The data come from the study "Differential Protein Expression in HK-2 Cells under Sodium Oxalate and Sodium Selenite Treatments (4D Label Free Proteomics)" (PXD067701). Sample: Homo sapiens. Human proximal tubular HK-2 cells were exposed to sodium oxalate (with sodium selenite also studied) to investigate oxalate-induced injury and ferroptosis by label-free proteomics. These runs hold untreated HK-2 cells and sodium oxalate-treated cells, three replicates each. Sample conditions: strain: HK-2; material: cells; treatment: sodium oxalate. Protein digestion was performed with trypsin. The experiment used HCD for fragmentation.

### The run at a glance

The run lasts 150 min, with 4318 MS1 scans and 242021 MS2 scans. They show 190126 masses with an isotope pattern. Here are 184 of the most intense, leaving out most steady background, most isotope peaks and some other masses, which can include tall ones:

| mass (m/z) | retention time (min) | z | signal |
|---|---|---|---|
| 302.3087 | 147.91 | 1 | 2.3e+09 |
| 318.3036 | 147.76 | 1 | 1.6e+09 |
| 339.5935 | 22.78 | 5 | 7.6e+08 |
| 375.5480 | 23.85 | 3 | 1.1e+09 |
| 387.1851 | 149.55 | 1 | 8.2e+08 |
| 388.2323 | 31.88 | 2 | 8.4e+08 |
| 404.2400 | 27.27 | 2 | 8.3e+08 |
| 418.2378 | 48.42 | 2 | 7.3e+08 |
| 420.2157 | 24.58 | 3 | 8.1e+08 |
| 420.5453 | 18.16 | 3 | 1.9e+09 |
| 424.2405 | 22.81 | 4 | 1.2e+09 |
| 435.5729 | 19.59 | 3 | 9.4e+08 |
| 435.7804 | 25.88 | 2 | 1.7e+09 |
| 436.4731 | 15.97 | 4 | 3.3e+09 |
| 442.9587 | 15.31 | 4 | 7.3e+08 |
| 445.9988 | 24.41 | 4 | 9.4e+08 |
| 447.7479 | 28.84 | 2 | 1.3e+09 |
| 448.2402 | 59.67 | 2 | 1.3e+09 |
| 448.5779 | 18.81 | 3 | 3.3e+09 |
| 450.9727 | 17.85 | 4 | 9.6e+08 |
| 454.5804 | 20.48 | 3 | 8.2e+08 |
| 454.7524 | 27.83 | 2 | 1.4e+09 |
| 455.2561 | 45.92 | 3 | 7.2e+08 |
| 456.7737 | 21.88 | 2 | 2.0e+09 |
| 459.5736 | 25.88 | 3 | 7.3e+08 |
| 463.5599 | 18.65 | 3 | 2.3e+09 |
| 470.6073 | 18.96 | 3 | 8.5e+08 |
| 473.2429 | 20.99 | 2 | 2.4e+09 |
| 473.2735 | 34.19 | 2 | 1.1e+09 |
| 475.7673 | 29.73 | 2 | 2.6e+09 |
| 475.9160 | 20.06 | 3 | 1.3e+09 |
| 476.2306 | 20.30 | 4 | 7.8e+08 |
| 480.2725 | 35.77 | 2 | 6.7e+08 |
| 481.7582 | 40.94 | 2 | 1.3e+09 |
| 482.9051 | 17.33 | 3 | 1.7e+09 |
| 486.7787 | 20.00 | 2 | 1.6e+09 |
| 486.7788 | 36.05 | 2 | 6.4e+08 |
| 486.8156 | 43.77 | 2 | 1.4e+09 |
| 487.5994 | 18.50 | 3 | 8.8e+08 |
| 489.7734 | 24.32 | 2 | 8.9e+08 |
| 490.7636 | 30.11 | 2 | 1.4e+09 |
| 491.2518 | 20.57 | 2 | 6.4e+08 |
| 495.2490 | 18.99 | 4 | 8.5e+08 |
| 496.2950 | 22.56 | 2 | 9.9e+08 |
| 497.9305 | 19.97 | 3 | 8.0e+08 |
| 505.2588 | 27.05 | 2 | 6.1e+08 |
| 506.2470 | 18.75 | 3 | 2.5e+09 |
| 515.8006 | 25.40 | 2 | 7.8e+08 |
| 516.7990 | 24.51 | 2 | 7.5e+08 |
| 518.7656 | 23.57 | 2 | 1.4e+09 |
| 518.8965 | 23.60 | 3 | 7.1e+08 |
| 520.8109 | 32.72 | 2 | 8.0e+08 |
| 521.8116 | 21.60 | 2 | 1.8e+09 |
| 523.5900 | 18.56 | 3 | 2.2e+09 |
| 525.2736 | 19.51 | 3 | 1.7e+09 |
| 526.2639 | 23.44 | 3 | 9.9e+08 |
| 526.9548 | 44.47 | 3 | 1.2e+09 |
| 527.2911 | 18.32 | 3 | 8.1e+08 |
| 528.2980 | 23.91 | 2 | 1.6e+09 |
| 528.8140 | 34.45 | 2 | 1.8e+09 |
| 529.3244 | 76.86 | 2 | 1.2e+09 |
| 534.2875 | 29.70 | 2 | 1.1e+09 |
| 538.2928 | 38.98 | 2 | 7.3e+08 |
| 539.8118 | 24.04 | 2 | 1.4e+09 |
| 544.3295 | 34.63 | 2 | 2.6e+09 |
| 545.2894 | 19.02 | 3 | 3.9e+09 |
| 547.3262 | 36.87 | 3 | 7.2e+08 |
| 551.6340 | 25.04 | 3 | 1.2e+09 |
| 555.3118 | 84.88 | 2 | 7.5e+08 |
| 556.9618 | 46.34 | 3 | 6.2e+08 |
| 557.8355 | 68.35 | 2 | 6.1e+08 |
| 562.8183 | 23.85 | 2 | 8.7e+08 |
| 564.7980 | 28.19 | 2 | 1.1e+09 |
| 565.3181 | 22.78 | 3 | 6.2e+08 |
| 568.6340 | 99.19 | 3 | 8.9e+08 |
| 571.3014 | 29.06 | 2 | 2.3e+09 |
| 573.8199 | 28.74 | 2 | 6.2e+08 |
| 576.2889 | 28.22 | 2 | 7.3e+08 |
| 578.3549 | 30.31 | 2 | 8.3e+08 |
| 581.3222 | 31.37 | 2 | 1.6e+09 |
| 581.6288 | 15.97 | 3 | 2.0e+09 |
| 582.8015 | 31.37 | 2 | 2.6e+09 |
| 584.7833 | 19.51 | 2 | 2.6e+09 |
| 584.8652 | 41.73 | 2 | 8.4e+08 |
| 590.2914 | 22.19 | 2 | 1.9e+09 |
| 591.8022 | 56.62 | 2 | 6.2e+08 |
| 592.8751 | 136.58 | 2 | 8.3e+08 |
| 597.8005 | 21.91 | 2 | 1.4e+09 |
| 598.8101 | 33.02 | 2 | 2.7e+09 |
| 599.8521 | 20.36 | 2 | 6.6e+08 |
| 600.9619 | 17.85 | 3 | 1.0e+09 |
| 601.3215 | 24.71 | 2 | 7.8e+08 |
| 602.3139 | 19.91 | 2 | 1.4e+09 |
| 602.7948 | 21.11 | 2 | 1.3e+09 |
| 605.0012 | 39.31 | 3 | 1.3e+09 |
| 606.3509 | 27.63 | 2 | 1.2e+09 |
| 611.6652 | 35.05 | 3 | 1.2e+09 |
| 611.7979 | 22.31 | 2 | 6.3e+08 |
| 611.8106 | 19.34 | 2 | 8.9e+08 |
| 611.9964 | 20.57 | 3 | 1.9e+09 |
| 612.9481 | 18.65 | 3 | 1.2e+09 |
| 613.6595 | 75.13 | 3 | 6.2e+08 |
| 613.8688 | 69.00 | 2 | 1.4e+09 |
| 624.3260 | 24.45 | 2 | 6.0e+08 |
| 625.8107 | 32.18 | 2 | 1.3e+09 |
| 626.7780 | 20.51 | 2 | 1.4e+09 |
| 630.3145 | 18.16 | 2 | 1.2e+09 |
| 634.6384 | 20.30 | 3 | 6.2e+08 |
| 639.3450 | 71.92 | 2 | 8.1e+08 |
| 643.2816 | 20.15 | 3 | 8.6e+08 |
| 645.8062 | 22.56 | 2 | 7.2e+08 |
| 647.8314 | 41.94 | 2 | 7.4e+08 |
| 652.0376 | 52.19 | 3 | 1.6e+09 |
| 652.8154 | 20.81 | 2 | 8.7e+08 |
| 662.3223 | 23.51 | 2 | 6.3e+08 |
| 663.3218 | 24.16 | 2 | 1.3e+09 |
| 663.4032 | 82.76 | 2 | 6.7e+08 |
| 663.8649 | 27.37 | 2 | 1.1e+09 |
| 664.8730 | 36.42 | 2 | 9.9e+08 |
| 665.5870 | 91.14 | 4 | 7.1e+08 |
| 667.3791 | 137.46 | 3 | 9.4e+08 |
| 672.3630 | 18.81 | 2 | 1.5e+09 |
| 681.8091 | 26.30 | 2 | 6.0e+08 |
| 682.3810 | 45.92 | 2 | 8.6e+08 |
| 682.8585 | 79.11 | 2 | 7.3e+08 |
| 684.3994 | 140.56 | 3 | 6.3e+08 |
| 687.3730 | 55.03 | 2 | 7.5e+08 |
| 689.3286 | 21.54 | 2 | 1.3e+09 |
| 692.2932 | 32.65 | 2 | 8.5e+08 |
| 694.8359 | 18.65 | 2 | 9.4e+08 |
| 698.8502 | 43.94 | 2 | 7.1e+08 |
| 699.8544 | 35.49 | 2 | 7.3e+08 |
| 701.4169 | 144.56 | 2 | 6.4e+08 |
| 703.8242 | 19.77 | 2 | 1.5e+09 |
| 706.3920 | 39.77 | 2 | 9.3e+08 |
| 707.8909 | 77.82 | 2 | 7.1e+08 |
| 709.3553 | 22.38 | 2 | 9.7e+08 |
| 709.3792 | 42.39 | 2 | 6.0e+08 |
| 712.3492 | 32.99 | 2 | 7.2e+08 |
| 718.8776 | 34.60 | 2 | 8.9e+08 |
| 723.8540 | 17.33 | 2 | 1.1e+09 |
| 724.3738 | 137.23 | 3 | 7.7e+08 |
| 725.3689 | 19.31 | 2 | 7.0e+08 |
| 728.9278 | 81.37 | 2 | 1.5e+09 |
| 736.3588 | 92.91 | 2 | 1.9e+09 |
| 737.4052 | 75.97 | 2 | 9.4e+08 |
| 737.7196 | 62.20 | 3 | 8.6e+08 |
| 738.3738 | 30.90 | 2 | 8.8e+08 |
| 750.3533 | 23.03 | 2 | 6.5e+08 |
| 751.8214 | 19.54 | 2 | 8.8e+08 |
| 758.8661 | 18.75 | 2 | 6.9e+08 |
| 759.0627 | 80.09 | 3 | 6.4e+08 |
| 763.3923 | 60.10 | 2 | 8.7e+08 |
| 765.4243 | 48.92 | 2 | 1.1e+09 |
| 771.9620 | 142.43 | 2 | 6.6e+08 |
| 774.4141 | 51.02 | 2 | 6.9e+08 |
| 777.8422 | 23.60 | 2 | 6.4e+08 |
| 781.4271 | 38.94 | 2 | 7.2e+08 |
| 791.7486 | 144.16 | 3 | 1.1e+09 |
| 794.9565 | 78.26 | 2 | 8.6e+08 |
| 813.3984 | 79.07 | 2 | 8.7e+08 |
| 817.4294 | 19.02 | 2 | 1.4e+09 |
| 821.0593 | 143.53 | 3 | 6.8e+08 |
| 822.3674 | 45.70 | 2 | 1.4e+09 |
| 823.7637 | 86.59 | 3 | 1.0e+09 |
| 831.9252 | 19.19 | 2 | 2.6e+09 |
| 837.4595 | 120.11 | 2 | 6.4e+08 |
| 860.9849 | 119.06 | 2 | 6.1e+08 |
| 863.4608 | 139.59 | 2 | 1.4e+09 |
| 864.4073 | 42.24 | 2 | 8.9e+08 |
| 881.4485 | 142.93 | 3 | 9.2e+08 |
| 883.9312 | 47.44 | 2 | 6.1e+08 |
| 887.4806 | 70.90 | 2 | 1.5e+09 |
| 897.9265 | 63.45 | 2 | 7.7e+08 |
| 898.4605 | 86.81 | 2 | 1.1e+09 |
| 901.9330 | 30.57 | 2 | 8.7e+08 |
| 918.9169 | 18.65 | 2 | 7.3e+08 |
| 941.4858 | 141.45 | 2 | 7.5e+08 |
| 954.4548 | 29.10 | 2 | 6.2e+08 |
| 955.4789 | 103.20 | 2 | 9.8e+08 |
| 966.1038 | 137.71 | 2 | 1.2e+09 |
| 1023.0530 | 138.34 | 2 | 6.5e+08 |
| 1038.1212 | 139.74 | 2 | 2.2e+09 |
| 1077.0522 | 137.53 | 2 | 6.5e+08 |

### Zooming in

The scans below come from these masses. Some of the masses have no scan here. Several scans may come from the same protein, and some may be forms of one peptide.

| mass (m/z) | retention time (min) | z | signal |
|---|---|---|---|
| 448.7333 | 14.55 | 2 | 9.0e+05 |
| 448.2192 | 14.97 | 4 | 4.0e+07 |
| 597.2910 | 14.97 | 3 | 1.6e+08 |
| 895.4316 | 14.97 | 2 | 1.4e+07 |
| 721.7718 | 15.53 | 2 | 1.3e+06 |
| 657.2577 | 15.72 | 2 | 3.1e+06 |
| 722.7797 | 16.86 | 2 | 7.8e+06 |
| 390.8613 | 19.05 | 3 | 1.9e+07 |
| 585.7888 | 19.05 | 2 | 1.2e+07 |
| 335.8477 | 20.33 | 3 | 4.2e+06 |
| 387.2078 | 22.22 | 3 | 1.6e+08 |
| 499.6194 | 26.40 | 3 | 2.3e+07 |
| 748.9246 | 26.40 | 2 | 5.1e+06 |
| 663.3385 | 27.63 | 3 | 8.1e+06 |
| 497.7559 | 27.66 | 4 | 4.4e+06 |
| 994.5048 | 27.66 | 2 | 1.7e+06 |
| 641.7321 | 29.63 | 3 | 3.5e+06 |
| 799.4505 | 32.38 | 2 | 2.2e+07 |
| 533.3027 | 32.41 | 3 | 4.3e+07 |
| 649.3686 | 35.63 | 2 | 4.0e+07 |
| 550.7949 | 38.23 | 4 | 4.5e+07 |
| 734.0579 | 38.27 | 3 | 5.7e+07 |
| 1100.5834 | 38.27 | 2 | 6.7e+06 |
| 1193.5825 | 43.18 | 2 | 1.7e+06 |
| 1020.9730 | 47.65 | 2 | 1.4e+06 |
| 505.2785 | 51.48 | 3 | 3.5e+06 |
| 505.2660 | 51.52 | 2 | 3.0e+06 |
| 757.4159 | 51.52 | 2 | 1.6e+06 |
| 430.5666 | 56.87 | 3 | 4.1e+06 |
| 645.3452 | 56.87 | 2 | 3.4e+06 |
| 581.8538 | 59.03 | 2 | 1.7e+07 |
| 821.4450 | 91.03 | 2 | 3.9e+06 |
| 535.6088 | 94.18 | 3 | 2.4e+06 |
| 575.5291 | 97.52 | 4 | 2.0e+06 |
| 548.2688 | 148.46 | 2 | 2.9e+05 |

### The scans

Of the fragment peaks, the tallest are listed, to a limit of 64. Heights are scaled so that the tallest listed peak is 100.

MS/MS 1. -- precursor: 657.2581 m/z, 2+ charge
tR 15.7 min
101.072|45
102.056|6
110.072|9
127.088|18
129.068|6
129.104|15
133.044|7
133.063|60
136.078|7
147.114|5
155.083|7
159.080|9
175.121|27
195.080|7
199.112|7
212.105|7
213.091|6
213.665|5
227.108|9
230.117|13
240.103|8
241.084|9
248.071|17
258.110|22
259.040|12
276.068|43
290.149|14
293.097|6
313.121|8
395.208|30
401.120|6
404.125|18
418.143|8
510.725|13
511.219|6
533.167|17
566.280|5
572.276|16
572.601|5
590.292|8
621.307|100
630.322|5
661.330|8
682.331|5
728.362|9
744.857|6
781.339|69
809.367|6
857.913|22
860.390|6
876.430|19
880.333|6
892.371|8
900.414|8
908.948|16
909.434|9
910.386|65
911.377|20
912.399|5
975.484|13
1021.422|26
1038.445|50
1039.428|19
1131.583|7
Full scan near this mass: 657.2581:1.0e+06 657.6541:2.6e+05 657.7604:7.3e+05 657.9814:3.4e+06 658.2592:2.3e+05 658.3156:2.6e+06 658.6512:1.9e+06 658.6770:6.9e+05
Candidate: DC[Carbamidomethyl]QEC[Carbamidomethyl]PEGYR
Estimated probability: 0.99
Source protein: Filamin-A (FLNA, P21333)
Marked peaks: imm(Q) (101.072) | imm(E) (102.056) | imm(C(cam)) (133.044) | imm(Y) (136.078) | y1 (175.121) | int. PE-CO (199.112) | int. PE (227.108) | int. QE-CO (230.117) | int. QE-H2O (240.103) | a2 (248.071) | int. QE (258.110) | b2 (276.068) | y3 (395.208) | b3 (404.125) | int. C[Carbamidomethyl]QE (418.143) | y8-H2O 2+ (510.725) | y8-NH3 2+ (511.219) | b4 (533.167) | y5 (621.307) | y6 (781.339) | y7-H2O (892.371) | y7 (910.386) | y8-NH3 (1021.422) | y8 (1038.445)

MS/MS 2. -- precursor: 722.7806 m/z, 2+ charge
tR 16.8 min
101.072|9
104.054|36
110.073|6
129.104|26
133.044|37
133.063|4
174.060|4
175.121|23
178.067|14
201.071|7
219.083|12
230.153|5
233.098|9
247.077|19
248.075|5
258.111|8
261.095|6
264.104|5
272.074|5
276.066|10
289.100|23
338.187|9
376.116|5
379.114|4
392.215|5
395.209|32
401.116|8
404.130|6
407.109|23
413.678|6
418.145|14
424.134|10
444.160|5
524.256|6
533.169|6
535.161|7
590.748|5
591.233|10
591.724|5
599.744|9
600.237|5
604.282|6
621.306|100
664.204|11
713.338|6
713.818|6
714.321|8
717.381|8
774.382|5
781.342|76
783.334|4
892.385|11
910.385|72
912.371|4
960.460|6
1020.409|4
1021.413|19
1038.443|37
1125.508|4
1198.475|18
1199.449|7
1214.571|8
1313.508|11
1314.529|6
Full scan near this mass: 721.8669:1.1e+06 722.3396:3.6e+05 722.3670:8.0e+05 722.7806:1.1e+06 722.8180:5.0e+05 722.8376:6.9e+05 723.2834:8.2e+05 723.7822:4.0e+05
Compared with scan 1, this peptide measures about 131.05 Da heavier. Shared peaks include scan 1's y1, y3, y5, y6, y7 and y8. Shifted by that mass: that scan's b2 to 407.109 (b3 here).
Candidate: MDC[Carbamidomethyl]QEC[Carbamidomethyl]PEGYR
Estimated probability: 0.99
Source protein: Filamin-A (FLNA, P21333)
Marked peaks: imm(Q) (101.072) | imm(M) (104.054) | imm(C(cam)) (133.044) | y1 (175.121) | a2 (219.083) | b2 (247.077) | int. DC[Carbamidomethyl]-CO (248.075) | int. QE (258.111) | int. DC[Carbamidomethyl] (276.066) | int. C[Carbamidomethyl]Q (289.100) | y2 (338.187) | a3 (379.114) | y3 (395.209) | int. DC[Carbamidomethyl]Q (404.130) | b3 (407.109) | int. C[Carbamidomethyl]QE (418.145) | int. C[Carbamidomethyl]PEG (444.160) | y4 (524.256) | int. DC[Carbamidomethyl]QE (533.169) | y9-NH3 2+ (591.233) | y9 2+ (599.744) | y5-NH3 (604.282) | y5 (621.306) | y6 (781.342) | y7 (910.385) | y8-NH3 (1021.413) | y8 (1038.443) | y9 (1198.475) | y10 (1313.508)

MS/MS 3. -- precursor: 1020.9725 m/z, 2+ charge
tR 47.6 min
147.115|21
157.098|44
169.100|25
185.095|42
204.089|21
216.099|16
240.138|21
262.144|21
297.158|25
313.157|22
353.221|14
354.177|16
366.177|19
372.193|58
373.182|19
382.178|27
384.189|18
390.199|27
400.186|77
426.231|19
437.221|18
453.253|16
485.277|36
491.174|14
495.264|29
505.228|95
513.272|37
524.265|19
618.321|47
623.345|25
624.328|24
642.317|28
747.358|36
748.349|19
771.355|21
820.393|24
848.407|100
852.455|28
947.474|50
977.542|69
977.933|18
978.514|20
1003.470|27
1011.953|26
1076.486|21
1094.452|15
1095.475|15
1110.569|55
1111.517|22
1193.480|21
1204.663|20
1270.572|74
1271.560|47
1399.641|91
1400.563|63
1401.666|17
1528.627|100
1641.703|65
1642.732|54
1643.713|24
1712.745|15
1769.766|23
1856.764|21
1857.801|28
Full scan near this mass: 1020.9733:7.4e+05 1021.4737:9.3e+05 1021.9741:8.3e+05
Candidate: SPSGALEEC[Carbamidomethyl]YVTEIDQDK
Estimated probability: 0.99
Source protein: Filamin-A (FLNA, P21333)
Marked peaks: y1 (147.115) | a2 (157.098) | b2 (185.095) | int. SGA (216.099) | y2 (262.144) | y3-H2O (372.193) | y3-NH3 (373.182) | b5-H2O (382.178) | y3 (390.199) | b5 (400.186) | a6 (485.277) | b6-H2O (495.264) | y4 (505.228) | b6 (513.272) | y5 (618.321) | b7 (642.317) | y6 (747.358) | b8 (771.355) | y7 (848.407) | y8 (947.474) | parent-H2O 2+ (1011.953) | b10 (1094.452) | y10 (1270.572) | y11 (1399.641) | y12 (1528.627) | y13 (1641.703) | y14 (1712.745) | y15 (1769.766)

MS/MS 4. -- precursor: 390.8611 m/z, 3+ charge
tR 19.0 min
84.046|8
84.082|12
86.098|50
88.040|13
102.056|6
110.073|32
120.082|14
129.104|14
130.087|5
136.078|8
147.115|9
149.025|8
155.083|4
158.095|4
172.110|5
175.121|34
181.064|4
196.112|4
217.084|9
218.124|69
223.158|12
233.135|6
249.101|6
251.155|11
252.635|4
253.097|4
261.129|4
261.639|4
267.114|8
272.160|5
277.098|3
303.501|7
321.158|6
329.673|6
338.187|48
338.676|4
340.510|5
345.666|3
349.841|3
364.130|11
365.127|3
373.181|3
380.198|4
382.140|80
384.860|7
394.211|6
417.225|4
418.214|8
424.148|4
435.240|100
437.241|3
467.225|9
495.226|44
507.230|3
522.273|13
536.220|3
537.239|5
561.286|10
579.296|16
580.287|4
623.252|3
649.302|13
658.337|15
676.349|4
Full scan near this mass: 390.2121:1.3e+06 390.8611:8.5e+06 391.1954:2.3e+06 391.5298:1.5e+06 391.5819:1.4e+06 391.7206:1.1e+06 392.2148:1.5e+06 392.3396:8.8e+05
Candidate: DEHIPGSPYR
Estimated probability: 0.99
Source protein: Filamin-A (FLNA, P21333)
Marked peaks: imm(E-H2O) (84.046) | imm(L/I) (86.098) | a1 (88.040) | imm(E) (102.056) | imm(H) (110.073) | imm(Y) (136.078) | int. PG (155.083) | y1-NH3 (158.095) | y1 (175.121) | a2 (217.084) | y3 2+ (218.124) | int. HI-CO (223.158) | int. EH-H2O (249.101) | int. HI (251.155) | y4-H2O 2+ (252.635) | y4 2+ (261.639) | int. EH (267.114) | y2-NH3 (321.158) | y6-H2O 2+ (329.673) | y2 (338.187) | y6 2+ (338.676) | b3-H2O (364.130) | int. EHI (380.198) | b3 (382.140) | parent-H2O 3+ (384.860) | y3-NH3 (418.214) | y3 (435.240) | b4 (495.226) | y4 (522.273) | y5-H2O (561.286) | y5 (579.296) | b6 (649.302) | y6-H2O (658.337) | y6 (676.349)

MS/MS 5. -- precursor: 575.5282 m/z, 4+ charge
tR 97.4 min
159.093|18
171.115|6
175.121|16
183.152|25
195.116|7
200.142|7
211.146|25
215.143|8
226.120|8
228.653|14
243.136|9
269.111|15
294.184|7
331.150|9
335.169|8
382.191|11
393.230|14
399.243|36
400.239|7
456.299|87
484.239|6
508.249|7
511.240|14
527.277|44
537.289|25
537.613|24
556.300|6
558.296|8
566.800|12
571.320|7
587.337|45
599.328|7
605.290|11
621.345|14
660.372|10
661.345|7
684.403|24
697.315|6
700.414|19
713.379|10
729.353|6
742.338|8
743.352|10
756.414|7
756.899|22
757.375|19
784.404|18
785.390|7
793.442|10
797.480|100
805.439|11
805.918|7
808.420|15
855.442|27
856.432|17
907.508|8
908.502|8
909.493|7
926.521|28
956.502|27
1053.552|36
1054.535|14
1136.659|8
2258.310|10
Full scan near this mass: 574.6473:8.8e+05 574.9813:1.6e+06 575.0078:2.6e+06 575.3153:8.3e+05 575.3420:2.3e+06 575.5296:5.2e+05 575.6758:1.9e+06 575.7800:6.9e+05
Candidate: LEIEAENHYWLSM[Oxidation]PYMTR
Estimated probability: 0.35
Other contenders: LEIEAENHYWLSMPYM[Oxidation]TR (0.20)
Too few site-determining ions to place the modification firmly.
Source protein: Large ribosomal subunit protein mL63 (MRPL57, Q9BQC6), if the peptide is right
Marked peaks (best match): imm(W) (159.093) | y1 (175.121) | a2 (215.143) | b2 (243.136) | b5 (556.300) | y11-NH3 2+ (742.338) | b12 2+ (743.352)
Probably co-isolated: LKEAELLEPLMPAIR (3+), giving y5 (587.337) | y6 (700.414) | b7 (797.480) | b8 (926.521) | b10 (1136.659)

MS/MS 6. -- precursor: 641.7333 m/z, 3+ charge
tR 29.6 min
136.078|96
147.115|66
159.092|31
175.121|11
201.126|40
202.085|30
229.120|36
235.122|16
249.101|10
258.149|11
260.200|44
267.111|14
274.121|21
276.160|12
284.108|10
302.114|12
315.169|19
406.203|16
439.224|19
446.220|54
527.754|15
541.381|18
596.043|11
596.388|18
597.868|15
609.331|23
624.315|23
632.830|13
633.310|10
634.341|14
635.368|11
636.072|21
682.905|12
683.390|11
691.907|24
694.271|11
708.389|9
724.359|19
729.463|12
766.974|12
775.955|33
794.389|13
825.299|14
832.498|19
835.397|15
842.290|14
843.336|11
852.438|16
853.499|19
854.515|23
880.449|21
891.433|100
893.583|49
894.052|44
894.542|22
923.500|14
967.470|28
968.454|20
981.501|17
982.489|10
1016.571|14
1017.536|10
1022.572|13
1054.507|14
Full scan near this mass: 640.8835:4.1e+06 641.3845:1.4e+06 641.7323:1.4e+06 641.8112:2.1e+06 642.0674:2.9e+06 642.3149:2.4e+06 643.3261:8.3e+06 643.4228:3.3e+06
Candidate: HPIRPKPPSATSIPAILK
Estimated probability: 0.80
Source protein: Pre-mRNA-processing factor 19 (PRPF19, Q9UMS4), if the peptide is right
Marked peaks: y1 (147.115) | b2 (235.122) | y2 (260.200) | y5 (541.381) | y17 3+ (596.043) | y12 2+ (597.868) | b12 2+ (635.368) | b13-H2O 2+ (682.905) | b13-NH3 2+ (683.390) | b13 2+ (691.907) | b6 (729.463) | b15 2+ (775.955) | b16 2+ (832.498)

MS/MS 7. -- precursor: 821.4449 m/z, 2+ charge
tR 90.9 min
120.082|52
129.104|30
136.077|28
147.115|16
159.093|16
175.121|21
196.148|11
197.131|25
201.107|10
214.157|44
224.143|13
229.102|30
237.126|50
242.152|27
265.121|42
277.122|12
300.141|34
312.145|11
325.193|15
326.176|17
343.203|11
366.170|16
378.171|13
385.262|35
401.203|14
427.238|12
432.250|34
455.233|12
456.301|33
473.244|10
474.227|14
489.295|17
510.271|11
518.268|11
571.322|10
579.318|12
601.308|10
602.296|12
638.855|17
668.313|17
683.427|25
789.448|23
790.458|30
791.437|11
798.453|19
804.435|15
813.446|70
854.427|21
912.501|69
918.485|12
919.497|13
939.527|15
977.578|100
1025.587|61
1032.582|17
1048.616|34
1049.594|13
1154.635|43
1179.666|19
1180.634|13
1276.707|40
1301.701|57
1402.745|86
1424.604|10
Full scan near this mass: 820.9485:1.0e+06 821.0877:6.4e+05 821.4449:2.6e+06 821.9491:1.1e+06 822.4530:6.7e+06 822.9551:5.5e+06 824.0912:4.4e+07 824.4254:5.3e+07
Candidate: TYTPMAPGSYLISIK
Estimated probability: 0.85
Source protein: Filamin-A (FLNA, P21333)
Marked peaks: y1-H2O (129.104) | imm(Y) (136.077) | y1 (147.115) | a2 (237.126) | b2 (265.121) | int. PMA (300.141) | b3 (366.170) | y8-NH3 2+ (432.250) | y9 2+ (489.295) | int. PGSYL (518.268) | y12 2+ (638.855) | y9 (977.578) | y10 (1048.616) | y11 (1179.666) | y12 (1276.707)

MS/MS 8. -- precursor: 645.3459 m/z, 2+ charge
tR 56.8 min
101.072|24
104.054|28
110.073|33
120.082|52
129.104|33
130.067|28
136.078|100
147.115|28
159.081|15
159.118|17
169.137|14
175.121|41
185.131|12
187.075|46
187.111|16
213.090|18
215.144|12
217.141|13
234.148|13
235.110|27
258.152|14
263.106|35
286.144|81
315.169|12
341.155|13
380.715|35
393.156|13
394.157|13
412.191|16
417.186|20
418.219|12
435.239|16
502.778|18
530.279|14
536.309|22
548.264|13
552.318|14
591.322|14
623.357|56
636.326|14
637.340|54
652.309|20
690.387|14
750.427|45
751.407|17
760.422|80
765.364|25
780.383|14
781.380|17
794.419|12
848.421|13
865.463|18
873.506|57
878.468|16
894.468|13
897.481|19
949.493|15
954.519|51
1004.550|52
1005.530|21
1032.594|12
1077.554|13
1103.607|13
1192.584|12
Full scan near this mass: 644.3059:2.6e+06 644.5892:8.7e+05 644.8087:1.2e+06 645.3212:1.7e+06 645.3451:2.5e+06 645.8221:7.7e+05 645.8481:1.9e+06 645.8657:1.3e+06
Candidate: DAVMLHSFTLR
Estimated probability: 0.99
Source protein: Pre-mRNA-processing factor 19 (PRPF19, Q9UMS4)
Marked peaks: imm(M) (104.054) | imm(H) (110.073) | imm(F) (120.082) | a2 (159.081) | y1 (175.121) | b2 (187.075) | a3 (258.152) | b3 (286.144) | y6 2+ (380.715) | b4 (417.186) | y8 2+ (502.778) | b5 (530.279) | y9 2+ (552.318) | y5 (623.357) | y6 (760.422) | y7 (873.506) | y8 (1004.550) | y9 (1103.607)

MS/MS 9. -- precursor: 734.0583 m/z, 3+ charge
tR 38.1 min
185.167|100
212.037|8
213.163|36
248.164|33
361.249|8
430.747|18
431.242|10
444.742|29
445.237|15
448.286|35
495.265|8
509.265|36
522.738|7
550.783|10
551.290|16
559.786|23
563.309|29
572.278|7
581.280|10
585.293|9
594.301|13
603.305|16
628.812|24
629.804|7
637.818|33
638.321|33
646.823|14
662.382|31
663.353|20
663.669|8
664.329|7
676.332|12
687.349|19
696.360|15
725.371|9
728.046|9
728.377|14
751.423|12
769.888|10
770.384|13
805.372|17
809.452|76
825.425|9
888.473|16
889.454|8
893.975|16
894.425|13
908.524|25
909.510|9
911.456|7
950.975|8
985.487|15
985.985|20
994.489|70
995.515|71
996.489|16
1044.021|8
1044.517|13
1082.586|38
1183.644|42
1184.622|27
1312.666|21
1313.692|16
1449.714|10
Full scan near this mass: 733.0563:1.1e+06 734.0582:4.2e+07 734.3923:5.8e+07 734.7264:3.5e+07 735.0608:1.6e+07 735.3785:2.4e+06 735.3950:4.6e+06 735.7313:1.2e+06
Candidate: LVSNHSLHETSSVFVDSLTK
Estimated probability: 0.99
Source protein: Filamin-A (FLNA, P21333)
Marked peaks: a2 (185.167) | b2 (213.163) | y2 (248.164) | y3 (361.249) | y4-NH3 (431.242) | b8 2+ (444.742) | y4 (448.286) | b9 2+ (509.265) | b10-H2O 2+ (550.783) | b5 (551.290) | b10 2+ (559.786) | y5 (563.309) | b11-H2O 2+ (594.301) | b11 2+ (603.305) | b12-H2O 2+ (637.818) | b6 (638.321) | b12 2+ (646.823) | y6 (662.382) | b13-H2O 2+ (687.349) | b13 2+ (696.360) | y13 2+ (725.371) | parent-H2O 3+ (728.046) | parent-NH3 3+ (728.377) | b7 (751.423) | b14 2+ (769.888) | b14 2+ 13C (770.384) | y7 (809.452) | y15 2+ (825.425) | b8 (888.473) | y16 2+ (893.975) | y8 (908.524) | b17-H2O 2+ (911.456) | y17 2+ (950.975) | y18-H2O 2+ (985.487) | y18-NH3 2+ (985.985) | y18 2+ (994.489) | y19 2+ (1044.021) | y19 2+ 13C (1044.517) | y10 (1082.586) | y11 (1183.644) | y12 (1312.666) | y13 (1449.714)

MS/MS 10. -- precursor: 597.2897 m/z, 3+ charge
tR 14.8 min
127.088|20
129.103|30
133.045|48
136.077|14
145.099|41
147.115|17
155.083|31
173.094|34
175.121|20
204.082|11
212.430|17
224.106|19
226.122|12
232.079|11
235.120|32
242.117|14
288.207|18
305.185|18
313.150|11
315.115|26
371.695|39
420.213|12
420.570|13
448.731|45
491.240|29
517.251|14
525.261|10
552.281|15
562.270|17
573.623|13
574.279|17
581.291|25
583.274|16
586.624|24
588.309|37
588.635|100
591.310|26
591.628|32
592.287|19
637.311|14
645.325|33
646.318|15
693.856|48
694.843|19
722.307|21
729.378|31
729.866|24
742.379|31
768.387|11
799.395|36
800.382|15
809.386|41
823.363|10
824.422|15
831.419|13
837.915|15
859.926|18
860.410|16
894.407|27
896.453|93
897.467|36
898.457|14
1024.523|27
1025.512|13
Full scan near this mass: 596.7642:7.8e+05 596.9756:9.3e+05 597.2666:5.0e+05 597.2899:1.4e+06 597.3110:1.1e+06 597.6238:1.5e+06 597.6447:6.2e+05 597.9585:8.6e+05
Candidate: ATC[Carbamidomethyl]APQHGAPGPGPADASK
Estimated probability: 0.99
Source protein: Filamin-A (FLNA, P21333)
Marked peaks: y1-H2O (129.103) | imm(C(cam)) (133.045) | a2 (145.099) | y1 (147.115) | b2-H2O (155.083) | b2 (173.094) | int. C[Carbamidomethyl]A-CO (204.082) | int. PQ (226.122) | int. C[Carbamidomethyl]A (232.079) | y3 (305.185) | b3-H2O (315.115) | y8 2+ (371.695) | y4 (420.213) | y10 2+ (448.731) | int. PQHGA (491.240) | y13 2+ (581.291) | y6 (588.309) | y7 (645.325) | y15 2+ (693.856) | y16 2+ (729.378) | y8 (742.379) | y9 (799.395) | y17-H2O 2+ (800.382) | y17 2+ (809.386) | b8 (823.363) | b9 (894.407) | y10 (896.453) | y12 (1024.523)

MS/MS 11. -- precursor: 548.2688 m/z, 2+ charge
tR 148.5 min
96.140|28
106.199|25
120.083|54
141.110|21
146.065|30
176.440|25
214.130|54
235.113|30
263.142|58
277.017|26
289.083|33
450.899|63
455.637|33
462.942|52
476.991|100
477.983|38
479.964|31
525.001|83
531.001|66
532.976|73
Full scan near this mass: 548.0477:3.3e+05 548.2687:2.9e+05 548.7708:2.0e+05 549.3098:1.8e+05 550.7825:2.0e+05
Candidate: unidentified

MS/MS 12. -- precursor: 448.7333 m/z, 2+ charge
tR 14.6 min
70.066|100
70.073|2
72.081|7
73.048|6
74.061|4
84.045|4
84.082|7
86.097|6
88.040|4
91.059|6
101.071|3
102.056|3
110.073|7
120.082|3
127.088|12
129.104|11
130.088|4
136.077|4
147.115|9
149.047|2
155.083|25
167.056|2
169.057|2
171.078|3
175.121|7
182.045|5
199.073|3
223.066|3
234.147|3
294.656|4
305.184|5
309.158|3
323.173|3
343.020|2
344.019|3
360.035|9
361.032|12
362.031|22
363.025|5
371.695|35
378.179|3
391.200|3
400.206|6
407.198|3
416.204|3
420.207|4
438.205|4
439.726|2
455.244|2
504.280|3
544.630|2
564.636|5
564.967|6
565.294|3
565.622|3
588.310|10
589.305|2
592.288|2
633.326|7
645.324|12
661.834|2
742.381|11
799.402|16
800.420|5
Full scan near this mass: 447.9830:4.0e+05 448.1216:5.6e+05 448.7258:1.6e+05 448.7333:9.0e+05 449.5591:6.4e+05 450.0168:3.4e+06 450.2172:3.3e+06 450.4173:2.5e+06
Against scan 10, this peptide measures about 893.40 Da lighter. Shared peaks include that scan's y1, y3, y6, y7, y8, y8 2+ and y9.
Candidate: PGPGPADASK
Estimated probability: 0.99
Source protein: Filamin-A (FLNA, P21333)
Marked peaks: imm(P) (70.066) | imm(K-NH3) (84.082) | imm(D) (88.040) | a2 (127.088) | y1-H2O (129.104) | y1-NH3 (130.088) | y1 (147.115) | b2 (155.083) | y2 (234.147) | y6 2+ (294.656) | y3 (305.184) | b4 (309.158) | int. PGPA (323.173) | y8 2+ (371.695) | y9-H2O 2+ (391.200) | y9 2+ (400.206) | int. PGPAD (438.205) | parent-H2O 2+ (439.726) | y6 (588.310) | y7 (645.324) | y8 (742.381) | y9 (799.402)

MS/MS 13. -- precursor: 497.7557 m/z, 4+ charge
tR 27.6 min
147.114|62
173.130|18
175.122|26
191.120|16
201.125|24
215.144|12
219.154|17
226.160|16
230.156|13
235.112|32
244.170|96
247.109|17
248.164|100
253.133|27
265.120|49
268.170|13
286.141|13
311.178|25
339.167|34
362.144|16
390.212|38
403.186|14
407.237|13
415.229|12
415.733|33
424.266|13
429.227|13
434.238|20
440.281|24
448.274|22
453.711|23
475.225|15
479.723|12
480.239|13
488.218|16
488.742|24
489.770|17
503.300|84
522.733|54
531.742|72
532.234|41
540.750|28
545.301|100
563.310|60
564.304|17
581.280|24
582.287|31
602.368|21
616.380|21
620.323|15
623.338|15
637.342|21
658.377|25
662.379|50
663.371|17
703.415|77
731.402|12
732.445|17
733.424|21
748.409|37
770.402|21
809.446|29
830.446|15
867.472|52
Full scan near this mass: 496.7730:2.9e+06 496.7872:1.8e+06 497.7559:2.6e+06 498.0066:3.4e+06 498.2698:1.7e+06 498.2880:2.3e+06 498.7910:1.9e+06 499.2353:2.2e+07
Compared with scan 9, the neutral mass is about 212.16 Da lighter. The peaks in common include that scan's y2, y5, y6 and y7. Moved by the same mass, divided by the ion's charge: scan 9's b9 2+ to 403.186 (b7 2+ here), b10 2+ to 453.711 (b8 2+ here), b12 2+ to 540.750 (b10 2+ here).
Candidate: SNHSLHETSSVFVDSLTK
Estimated probability: 0.90
Source protein: Filamin-A (FLNA, P21333)
Marked peaks: y1 (147.114) | y2-H2O (230.156) | y2 (248.164) | b7 2+ (403.186) | y4 (448.274) | b8 2+ (453.711) | b9-H2O 2+ (488.218) | y9-NH3 2+ (489.770) | b10-H2O 2+ (531.742) | b10-NH3 2+ (532.234) | b10 2+ (540.750) | y5-H2O (545.301) | y5 (563.310) | b11-H2O 2+ (581.280) | y6 (662.379) | y7 (809.446)

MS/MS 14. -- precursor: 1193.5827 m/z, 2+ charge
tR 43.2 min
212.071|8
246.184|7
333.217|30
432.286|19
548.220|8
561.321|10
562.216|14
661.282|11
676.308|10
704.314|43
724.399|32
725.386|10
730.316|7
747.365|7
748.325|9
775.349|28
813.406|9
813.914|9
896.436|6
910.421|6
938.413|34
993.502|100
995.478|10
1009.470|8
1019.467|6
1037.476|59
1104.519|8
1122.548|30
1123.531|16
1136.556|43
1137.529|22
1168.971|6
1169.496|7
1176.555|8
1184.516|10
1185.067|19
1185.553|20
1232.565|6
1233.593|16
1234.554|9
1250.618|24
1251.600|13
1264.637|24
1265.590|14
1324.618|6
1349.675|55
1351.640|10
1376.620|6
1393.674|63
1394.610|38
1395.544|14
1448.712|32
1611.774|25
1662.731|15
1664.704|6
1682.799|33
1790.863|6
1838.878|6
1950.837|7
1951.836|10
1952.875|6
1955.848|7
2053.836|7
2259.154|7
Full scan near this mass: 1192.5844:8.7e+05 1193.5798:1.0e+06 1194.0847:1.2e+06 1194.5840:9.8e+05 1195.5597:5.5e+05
Candidate: KDGSC[Carbamidomethyl]GVAYVVQEPGDYEVSVK
Estimated probability: 0.99
Source protein: Filamin-A (FLNA, P21333)
Marked peaks: y2 (246.184) | y3 (333.217) | y4 (432.286) | b5 (548.220) | y5 (561.321) | int. PGDYE (562.216) | b7 (704.314) | y6 (724.399) | b8 (775.349) | y8 (896.436) | a9 (910.421) | b9 (938.413) | y9 (993.502) | b10-H2O (1019.467) | b10 (1037.476) | y10-H2O (1104.519) | y10 (1122.548) | b11 (1136.556) | parent-NH3 2+ (1185.067) | y11-H2O (1232.565) | y11-NH3 (1233.593) | y11 (1250.618) | b12 (1264.637) | y12 (1349.675) | b13-NH3 (1376.620) | b13 (1393.674) | y13 (1448.712) | y14 (1611.774) | b16 (1662.731) | y15 (1682.799)

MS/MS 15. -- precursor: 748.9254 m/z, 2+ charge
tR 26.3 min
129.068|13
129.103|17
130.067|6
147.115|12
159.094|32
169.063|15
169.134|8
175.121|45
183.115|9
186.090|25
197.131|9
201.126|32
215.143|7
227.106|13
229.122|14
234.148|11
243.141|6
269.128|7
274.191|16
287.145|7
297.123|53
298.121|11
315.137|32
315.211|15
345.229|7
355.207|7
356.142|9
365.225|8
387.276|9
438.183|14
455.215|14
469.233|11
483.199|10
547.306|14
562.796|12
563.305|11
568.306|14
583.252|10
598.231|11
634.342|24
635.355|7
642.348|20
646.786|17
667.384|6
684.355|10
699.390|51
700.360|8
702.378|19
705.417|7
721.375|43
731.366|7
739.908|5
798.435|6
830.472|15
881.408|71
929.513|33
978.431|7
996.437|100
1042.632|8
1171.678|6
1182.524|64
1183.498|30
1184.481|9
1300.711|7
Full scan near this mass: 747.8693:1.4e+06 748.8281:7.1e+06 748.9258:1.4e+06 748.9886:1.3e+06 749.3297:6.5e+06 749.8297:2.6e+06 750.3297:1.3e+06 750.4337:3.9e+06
Candidate: VPEELVKPEELSK
Estimated probability: 0.99
Source protein: Pre-mRNA-processing factor 19 (PRPF19, Q9UMS4)
Marked peaks: y1-H2O (129.103) | y1 (147.115) | a2 (169.134) | b2 (197.131) | y2 (234.148) | b4 (455.215) | int. PEEL (469.233) | b5 (568.306) | y11-NH3 2+ (642.348) | y12 2+ (699.390) | y6 (702.378) | y7 (830.472) | y9 (1042.632) | y10 (1171.678) | y11 (1300.711)

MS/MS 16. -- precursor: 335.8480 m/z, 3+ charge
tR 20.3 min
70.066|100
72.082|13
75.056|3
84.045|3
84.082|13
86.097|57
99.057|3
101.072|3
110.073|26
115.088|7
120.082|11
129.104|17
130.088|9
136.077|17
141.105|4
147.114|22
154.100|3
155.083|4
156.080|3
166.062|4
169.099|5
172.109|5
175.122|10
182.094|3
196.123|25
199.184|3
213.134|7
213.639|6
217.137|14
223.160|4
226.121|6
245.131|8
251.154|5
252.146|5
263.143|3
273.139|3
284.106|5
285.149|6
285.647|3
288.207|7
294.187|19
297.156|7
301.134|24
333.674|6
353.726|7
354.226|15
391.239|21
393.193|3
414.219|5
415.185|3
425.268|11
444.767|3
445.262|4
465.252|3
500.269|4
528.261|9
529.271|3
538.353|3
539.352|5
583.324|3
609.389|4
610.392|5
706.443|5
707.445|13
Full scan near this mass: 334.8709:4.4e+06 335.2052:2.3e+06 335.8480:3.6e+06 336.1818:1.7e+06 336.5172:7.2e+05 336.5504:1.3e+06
Candidate: YHIGGSPFK
Estimated probability: 0.99
Source protein: Filamin-A (FLNA, P21333)
Marked peaks: imm(P) (70.066) | imm(K-NH3) (84.082) | imm(L/I) (86.097) | imm(H) (110.073) | imm(F) (120.082) | y1-H2O (129.104) | y1-NH3 (130.088) | imm(Y) (136.077) | y1 (147.114) | y3 2+ (196.123) | int. PF-CO (217.137) | int. HI-CO (223.160) | int. PF (245.131) | int. HI (251.154) | a2 (273.139) | y2 (294.187) | b2 (301.134) | y3 (391.239) | b3 (414.219) | a5 (500.269) | b5 (528.261)

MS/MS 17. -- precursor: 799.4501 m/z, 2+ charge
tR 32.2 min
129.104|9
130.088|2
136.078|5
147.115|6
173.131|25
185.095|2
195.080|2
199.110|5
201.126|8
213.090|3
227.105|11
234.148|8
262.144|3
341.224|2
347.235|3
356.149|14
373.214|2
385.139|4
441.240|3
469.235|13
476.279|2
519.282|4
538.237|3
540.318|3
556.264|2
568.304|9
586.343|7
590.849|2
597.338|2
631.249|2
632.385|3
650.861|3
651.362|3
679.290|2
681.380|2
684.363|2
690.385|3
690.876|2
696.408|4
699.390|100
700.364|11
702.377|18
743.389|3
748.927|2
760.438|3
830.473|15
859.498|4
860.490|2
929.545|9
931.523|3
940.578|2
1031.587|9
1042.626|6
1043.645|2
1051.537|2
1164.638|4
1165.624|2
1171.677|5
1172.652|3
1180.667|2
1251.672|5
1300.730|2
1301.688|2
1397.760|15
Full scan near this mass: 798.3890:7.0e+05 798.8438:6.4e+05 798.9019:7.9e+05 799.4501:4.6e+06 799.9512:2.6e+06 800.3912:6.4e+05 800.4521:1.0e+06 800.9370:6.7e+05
Against scan 15, the neutral mass is about 101.05 Da heavier. The peaks in common include that scan's y1, y2, y6, y7, y9, y10, y11 and y12 2+. Moved by the same mass: that scan's b4 to 556.264 (b5 here).
Candidate: TVPEELVKPEELSK
Estimated probability: 0.99
Source protein: Pre-mRNA-processing factor 19 (PRPF19, Q9UMS4)
Marked peaks: y1-H2O (129.104) | y1-NH3 (130.088) | y1 (147.115) | a2 (173.131) | int. PE-CO (199.110) | b2 (201.126) | int. PE (227.105) | y2 (234.148) | y3 (347.235) | int. PEE (356.149) | int. PEEL (469.235) | y4 (476.279) | b5 (556.264) | int. PEELV (568.304) | y10 2+ (586.343) | y11 2+ (650.861) | y11 2+ 13C (651.362) | y6-H2O (684.363) | y12-H2O 2+ (690.385) | y12-NH3 2+ (690.876) | y12 2+ (699.390) | y6 (702.377) | y13 2+ (748.927) | y7 (830.473) | y8 (929.545) | y9 (1042.626) | y10 (1171.677) | b11 (1251.672) | y11 (1300.730) | y12 (1397.760)

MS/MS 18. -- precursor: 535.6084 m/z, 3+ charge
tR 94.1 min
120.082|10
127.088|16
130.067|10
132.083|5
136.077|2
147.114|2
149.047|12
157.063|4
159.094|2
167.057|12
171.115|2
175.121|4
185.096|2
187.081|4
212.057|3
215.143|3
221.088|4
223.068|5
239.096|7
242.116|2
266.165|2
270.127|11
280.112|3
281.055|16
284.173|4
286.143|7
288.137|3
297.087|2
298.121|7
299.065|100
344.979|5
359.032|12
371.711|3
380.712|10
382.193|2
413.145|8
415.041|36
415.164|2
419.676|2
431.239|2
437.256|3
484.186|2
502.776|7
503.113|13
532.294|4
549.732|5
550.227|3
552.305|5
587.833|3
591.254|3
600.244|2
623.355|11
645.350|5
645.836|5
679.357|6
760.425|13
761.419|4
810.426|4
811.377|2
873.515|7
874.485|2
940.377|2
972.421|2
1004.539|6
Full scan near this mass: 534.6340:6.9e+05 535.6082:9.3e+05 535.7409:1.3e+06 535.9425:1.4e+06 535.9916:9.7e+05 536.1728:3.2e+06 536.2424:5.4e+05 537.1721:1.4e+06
Relative to scan 8, the neutral mass is about 315.13 Da heavier. Shared peaks include that scan's y1, y5, y6, y6 2+, y7, y8, y8 2+ and y9 2+.
Candidate: EWDAVMLHSFTLR
Estimated probability: 0.99
Source protein: Pre-mRNA-processing factor 19 (PRPF19, Q9UMS4)
Marked peaks: imm(F) (120.082) | imm(W) (159.094) | y1 (175.121) | int. DAV (286.143) | a2 (288.137) | b2-H2O (298.121) | y6-H2O 2+ (371.711) | y6 2+ (380.712) | int. MLH (382.193) | b3-H2O (413.145) | y7 2+ (437.256) | b4-H2O (484.186) | y8 2+ (502.776) | y9 2+ (552.305) | y10 2+ (587.833) | y5 (623.355) | y11 2+ (645.350) | y6 (760.425) | y7 (873.515) | y8 (1004.539)

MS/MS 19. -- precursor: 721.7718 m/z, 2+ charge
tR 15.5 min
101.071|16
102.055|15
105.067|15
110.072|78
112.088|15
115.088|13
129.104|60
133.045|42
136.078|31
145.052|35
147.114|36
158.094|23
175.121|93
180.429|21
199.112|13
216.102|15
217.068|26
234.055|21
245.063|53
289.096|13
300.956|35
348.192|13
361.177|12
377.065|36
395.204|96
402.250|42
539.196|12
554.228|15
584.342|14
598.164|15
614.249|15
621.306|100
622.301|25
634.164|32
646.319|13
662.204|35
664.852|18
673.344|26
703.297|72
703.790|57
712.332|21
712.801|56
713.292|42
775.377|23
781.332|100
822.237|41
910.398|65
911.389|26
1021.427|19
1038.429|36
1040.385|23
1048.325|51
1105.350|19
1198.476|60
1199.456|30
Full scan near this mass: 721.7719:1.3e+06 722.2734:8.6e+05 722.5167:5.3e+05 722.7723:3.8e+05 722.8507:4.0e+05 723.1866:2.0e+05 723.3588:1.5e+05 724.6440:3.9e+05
Compared with scan 2, the neutral mass is about 2.02 Da lighter. Shared peaks include scan 2's y1, y3, y5, y6, y7, y8 and y9. Shifted by that mass: scan 2's b2 to 245.063.
Candidate: M[Oxidation]D[Dehydrated]C[Carbamidomethyl]QEC[Carbamidomethyl]PEGYR
Estimated probability: 0.90
Source protein: Filamin-A (FLNA, P21333)
Marked peaks: imm(Q) (101.071) | imm(E) (102.055) | imm(R-NH3) (112.088) | imm(C(cam)) (133.045) | imm(Y) (136.078) | y1-NH3 (158.094) | y1 (175.121) | a2 (217.068) | b2 (245.063) | y3 (395.204) | y5 (621.306) | b5 (662.204) | y6 (781.332) | b6 (822.237) | y7 (910.398) | y8-NH3 (1021.427) | y8 (1038.429) | b8 (1048.325) | b9 (1105.350) | y9 (1198.476)

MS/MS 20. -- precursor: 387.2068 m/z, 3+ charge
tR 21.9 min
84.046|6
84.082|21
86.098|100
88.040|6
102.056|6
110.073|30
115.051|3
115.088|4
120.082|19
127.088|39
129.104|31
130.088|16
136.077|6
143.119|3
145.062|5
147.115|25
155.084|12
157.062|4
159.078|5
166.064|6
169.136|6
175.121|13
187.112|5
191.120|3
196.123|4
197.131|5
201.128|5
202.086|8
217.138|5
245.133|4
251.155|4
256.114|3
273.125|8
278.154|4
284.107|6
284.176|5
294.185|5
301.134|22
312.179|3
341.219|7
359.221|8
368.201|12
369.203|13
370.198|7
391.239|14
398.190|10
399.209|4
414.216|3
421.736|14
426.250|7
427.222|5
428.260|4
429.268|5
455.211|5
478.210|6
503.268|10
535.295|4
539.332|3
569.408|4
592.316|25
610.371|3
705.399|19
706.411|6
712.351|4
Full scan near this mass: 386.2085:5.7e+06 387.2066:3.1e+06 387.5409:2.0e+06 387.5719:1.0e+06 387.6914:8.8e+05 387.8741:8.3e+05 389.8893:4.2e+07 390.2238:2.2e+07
Compared with scan 16, the neutral mass is about 154.08 Da heavier. Recurring here: that scan's y1, y2, y3 and y3 2+. Shifted by that mass: scan 16's b2 to 455.211 (b4 here).
Candidate: GPYHIGGSPFK
Estimated probability: 0.99
Source protein: Filamin-A (FLNA, P21333)
Marked peaks: imm(K-NH3) (84.082) | imm(L/I) (86.098) | imm(H) (110.073) | int. GG (115.051) | imm(F) (120.082) | a2 (127.088) | y1-H2O (129.104) | y1-NH3 (130.088) | imm(Y) (136.077) | int. GS (145.062) | y1 (147.115) | b2 (155.084) | y3 2+ (196.123) | int. GGS (202.086) | int. PF-CO (217.138) | int. PF (245.133) | int. HI (251.155) | y2 (294.185) | int. YH (301.134) | y10 3+ (368.201) | y3 (391.239) | int. PYH (398.190) | int. YHI (414.216) | y8 2+ (421.736) | b4 (455.211) | y9 2+ (503.268) | y5 (535.295) | y6 (592.316) | y7 (705.399)

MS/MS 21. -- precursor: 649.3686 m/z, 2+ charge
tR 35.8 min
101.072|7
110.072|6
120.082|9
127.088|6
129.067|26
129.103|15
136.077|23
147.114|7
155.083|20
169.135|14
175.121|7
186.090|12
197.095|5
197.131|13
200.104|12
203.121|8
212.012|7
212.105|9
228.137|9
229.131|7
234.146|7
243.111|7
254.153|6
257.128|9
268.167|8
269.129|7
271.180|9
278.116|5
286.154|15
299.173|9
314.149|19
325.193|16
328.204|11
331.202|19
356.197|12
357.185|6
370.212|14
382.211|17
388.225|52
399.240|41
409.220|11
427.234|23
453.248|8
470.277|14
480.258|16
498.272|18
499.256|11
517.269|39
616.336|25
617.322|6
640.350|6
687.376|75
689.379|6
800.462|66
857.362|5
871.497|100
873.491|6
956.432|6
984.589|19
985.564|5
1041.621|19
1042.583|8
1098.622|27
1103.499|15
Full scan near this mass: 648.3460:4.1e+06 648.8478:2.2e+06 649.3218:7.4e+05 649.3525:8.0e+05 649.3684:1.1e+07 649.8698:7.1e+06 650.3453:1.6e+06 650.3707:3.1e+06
Candidate: AGAGGLAIAVEGPSK
Estimated probability: 0.99
Source protein: Filamin-A (FLNA, P21333)
Marked peaks: a2 (101.072) | int. GP-CO (127.088) | b2 (129.067) | y1-H2O (129.103) | y1 (147.114) | int. GP (155.083) | int. GAG (186.090) | b3 (200.104) | int. GGL (228.137) | a4 (229.131) | y2 (234.146) | int. GAGG (243.111) | b4 (257.128) | a5 (286.154) | int. AGGL (299.173) | b5 (314.149) | y3 (331.202) | y4-H2O (370.212) | y4 (388.225) | a6 (399.240) | b6-H2O (409.220) | b6 (427.234) | a7 (470.277) | b7-H2O (480.258) | b7 (498.272) | y5-H2O (499.256) | y5 (517.269) | y6 (616.336) | parent-H2O 2+ (640.350) | y7 (687.376) | y8 (800.462) | y9 (871.497) | y10 (984.589) | y11 (1041.621) | y12 (1098.622)

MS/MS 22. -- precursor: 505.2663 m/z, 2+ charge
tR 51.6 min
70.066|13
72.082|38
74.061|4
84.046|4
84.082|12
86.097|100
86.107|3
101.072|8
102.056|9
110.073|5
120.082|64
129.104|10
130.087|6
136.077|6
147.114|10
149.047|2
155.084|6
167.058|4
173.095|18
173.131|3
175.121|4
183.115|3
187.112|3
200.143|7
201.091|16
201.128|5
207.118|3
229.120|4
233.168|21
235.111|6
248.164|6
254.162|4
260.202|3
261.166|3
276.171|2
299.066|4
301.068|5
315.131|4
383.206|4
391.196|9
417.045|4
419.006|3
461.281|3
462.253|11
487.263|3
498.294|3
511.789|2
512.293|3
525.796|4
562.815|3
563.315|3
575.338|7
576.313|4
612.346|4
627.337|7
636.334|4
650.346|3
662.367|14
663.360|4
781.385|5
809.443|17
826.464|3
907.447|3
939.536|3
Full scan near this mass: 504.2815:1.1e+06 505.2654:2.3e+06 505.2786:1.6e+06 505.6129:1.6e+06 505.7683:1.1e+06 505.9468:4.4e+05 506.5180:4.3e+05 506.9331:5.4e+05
Candidate: AEFSIWTR
Estimated probability: 0.99
Source protein: Filamin-A (FLNA, P21333) (or a close relative)
Marked peaks: imm(T) (74.061) | imm(E-H2O) (84.046) | imm(L/I) (86.097) | imm(E) (102.056) | imm(F) (120.082) | a2 (173.095) | int. SI-CO (173.131) | y1 (175.121) | int. SI-H2O (183.115) | b2 (201.091) | int. SI (201.128) | int. FS-CO (207.118) | int. FS (235.111) | y2 (276.171) | y3 (462.253) | y4 (575.338) | y5 (662.367) | y6 (809.443)

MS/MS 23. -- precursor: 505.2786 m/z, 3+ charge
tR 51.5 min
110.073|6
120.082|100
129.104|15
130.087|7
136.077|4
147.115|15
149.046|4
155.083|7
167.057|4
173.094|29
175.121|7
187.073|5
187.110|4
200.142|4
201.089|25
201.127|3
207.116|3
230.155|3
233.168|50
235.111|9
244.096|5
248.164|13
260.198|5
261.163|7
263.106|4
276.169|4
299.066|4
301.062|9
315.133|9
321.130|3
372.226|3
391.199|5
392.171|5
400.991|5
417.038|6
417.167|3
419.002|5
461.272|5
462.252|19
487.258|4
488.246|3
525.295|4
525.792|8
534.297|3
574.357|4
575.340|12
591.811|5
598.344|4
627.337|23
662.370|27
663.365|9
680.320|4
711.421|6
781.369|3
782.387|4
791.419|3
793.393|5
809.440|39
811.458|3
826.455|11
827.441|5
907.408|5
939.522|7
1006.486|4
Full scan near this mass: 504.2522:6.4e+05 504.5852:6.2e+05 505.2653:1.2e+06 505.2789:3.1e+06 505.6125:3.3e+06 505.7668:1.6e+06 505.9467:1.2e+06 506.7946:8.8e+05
Candidate: FIADQLDHLNVTK
Estimated probability: 0.99
Source protein: Large ribosomal subunit protein mL63 (MRPL57, Q9BQC6)
Marked peaks: imm(H) (110.073) | imm(F) (120.082) | y1-H2O (129.104) | y1-NH3 (130.087) | y1 (147.115) | int. AD (187.073) | int. VT (201.127) | y2-H2O (230.155) | a2 (233.168) | int. DQ (244.096) | y2 (248.164) | b2 (261.163) | int. ADQ (315.133) | y4 (461.272) | y9-H2O 2+ (525.295) | y9-NH3 2+ (525.792) | y9 2+ (534.297) | y5 (574.357) | y10 2+ (591.811) | y11 2+ (627.337) | y6 (711.421) | y7 (826.455) | y8 (939.522)

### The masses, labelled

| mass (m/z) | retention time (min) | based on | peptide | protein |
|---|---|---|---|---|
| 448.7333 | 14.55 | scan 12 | PGPGPADASK | FLNA |
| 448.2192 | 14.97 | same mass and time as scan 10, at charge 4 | ATC[Carbamidomethyl]APQHGAPGPGPADASK | FLNA |
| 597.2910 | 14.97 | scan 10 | ATC[Carbamidomethyl]APQHGAPGPGPADASK | FLNA |
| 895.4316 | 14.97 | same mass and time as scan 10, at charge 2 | ATC[Carbamidomethyl]APQHGAPGPGPADASK | FLNA |
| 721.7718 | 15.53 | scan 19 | M[Oxidation]D[Dehydrated]C[Carbamidomethyl]QEC[Carbamidomethyl]PEGYR | FLNA |
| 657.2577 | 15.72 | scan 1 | DC[Carbamidomethyl]QEC[Carbamidomethyl]PEGYR | FLNA |
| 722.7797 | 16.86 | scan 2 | MDC[Carbamidomethyl]QEC[Carbamidomethyl]PEGYR | FLNA |
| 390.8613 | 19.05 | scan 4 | DEHIPGSPYR | FLNA |
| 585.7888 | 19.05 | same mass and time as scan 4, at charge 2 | DEHIPGSPYR | FLNA |
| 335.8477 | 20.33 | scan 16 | YHIGGSPFK | FLNA |
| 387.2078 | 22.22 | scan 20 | GPYHIGGSPFK | FLNA |
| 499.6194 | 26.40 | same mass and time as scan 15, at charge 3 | VPEELVKPEELSK | PRPF19 |
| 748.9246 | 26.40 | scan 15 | VPEELVKPEELSK | PRPF19 |
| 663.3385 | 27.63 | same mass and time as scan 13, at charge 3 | SNHSLHETSSVFVDSLTK | FLNA |
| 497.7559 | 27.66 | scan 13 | SNHSLHETSSVFVDSLTK | FLNA |
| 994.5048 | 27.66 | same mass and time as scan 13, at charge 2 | SNHSLHETSSVFVDSLTK | FLNA |
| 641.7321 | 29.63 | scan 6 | HPIRPKPPSATSIPAILK (uncertain) | PRPF19, if the peptide is right |
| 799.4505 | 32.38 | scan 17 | TVPEELVKPEELSK | PRPF19 |
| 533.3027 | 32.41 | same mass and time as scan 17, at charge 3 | TVPEELVKPEELSK | PRPF19 |
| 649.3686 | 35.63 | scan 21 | AGAGGLAIAVEGPSK | FLNA |
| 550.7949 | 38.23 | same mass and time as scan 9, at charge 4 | LVSNHSLHETSSVFVDSLTK | FLNA |
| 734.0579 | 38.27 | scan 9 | LVSNHSLHETSSVFVDSLTK | FLNA |
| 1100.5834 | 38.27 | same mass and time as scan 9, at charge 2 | LVSNHSLHETSSVFVDSLTK | FLNA |
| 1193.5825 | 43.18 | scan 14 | KDGSC[Carbamidomethyl]GVAYVVQEPGDYEVSVK | FLNA |
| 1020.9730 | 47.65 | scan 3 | SPSGALEEC[Carbamidomethyl]YVTEIDQDK | FLNA |
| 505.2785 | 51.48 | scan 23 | FIADQLDHLNVTK | MRPL57 |
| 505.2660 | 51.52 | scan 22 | AEFSIWTR | FLNA (or a close relative) |
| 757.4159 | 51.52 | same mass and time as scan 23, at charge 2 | FIADQLDHLNVTK | MRPL57 |
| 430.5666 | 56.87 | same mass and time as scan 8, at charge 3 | DAVMLHSFTLR | PRPF19 |
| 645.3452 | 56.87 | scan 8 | DAVMLHSFTLR | PRPF19 |
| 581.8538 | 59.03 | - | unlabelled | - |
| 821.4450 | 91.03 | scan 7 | TYTPMAPGSYLISIK | FLNA |
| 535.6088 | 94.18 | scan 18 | EWDAVMLHSFTLR | PRPF19 |
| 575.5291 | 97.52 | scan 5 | LEIEAENHYWLSM[Oxidation]PYMTR (only a guess) | MRPL57, if the peptide is right |
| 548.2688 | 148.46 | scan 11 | unlabelled | - |

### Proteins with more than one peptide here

- Scans 1, 2, 3, 4, 7, 9, 10, 12, 13, 14, 16, 19, 20, 21 and 22: 14 peptides of Filamin-A (FLNA, P21333). These scans cover residues 2257-2264, 2266-2280, 2289-2310, 2370-2387, 2474-2484, 2486-2500, 2503-2513, 2521-2559 and 2634-2643 of its 2647 residues. 1 of the peptides could also come from a close relative.
- Scans 8, 15, 17 and 18: 4 peptides of Pre-mRNA-processing factor 19 (PRPF19, Q9UMS4). These scans cover residues 81-93 and 193-206 of its 504 residues. Scan 6 may belong here too.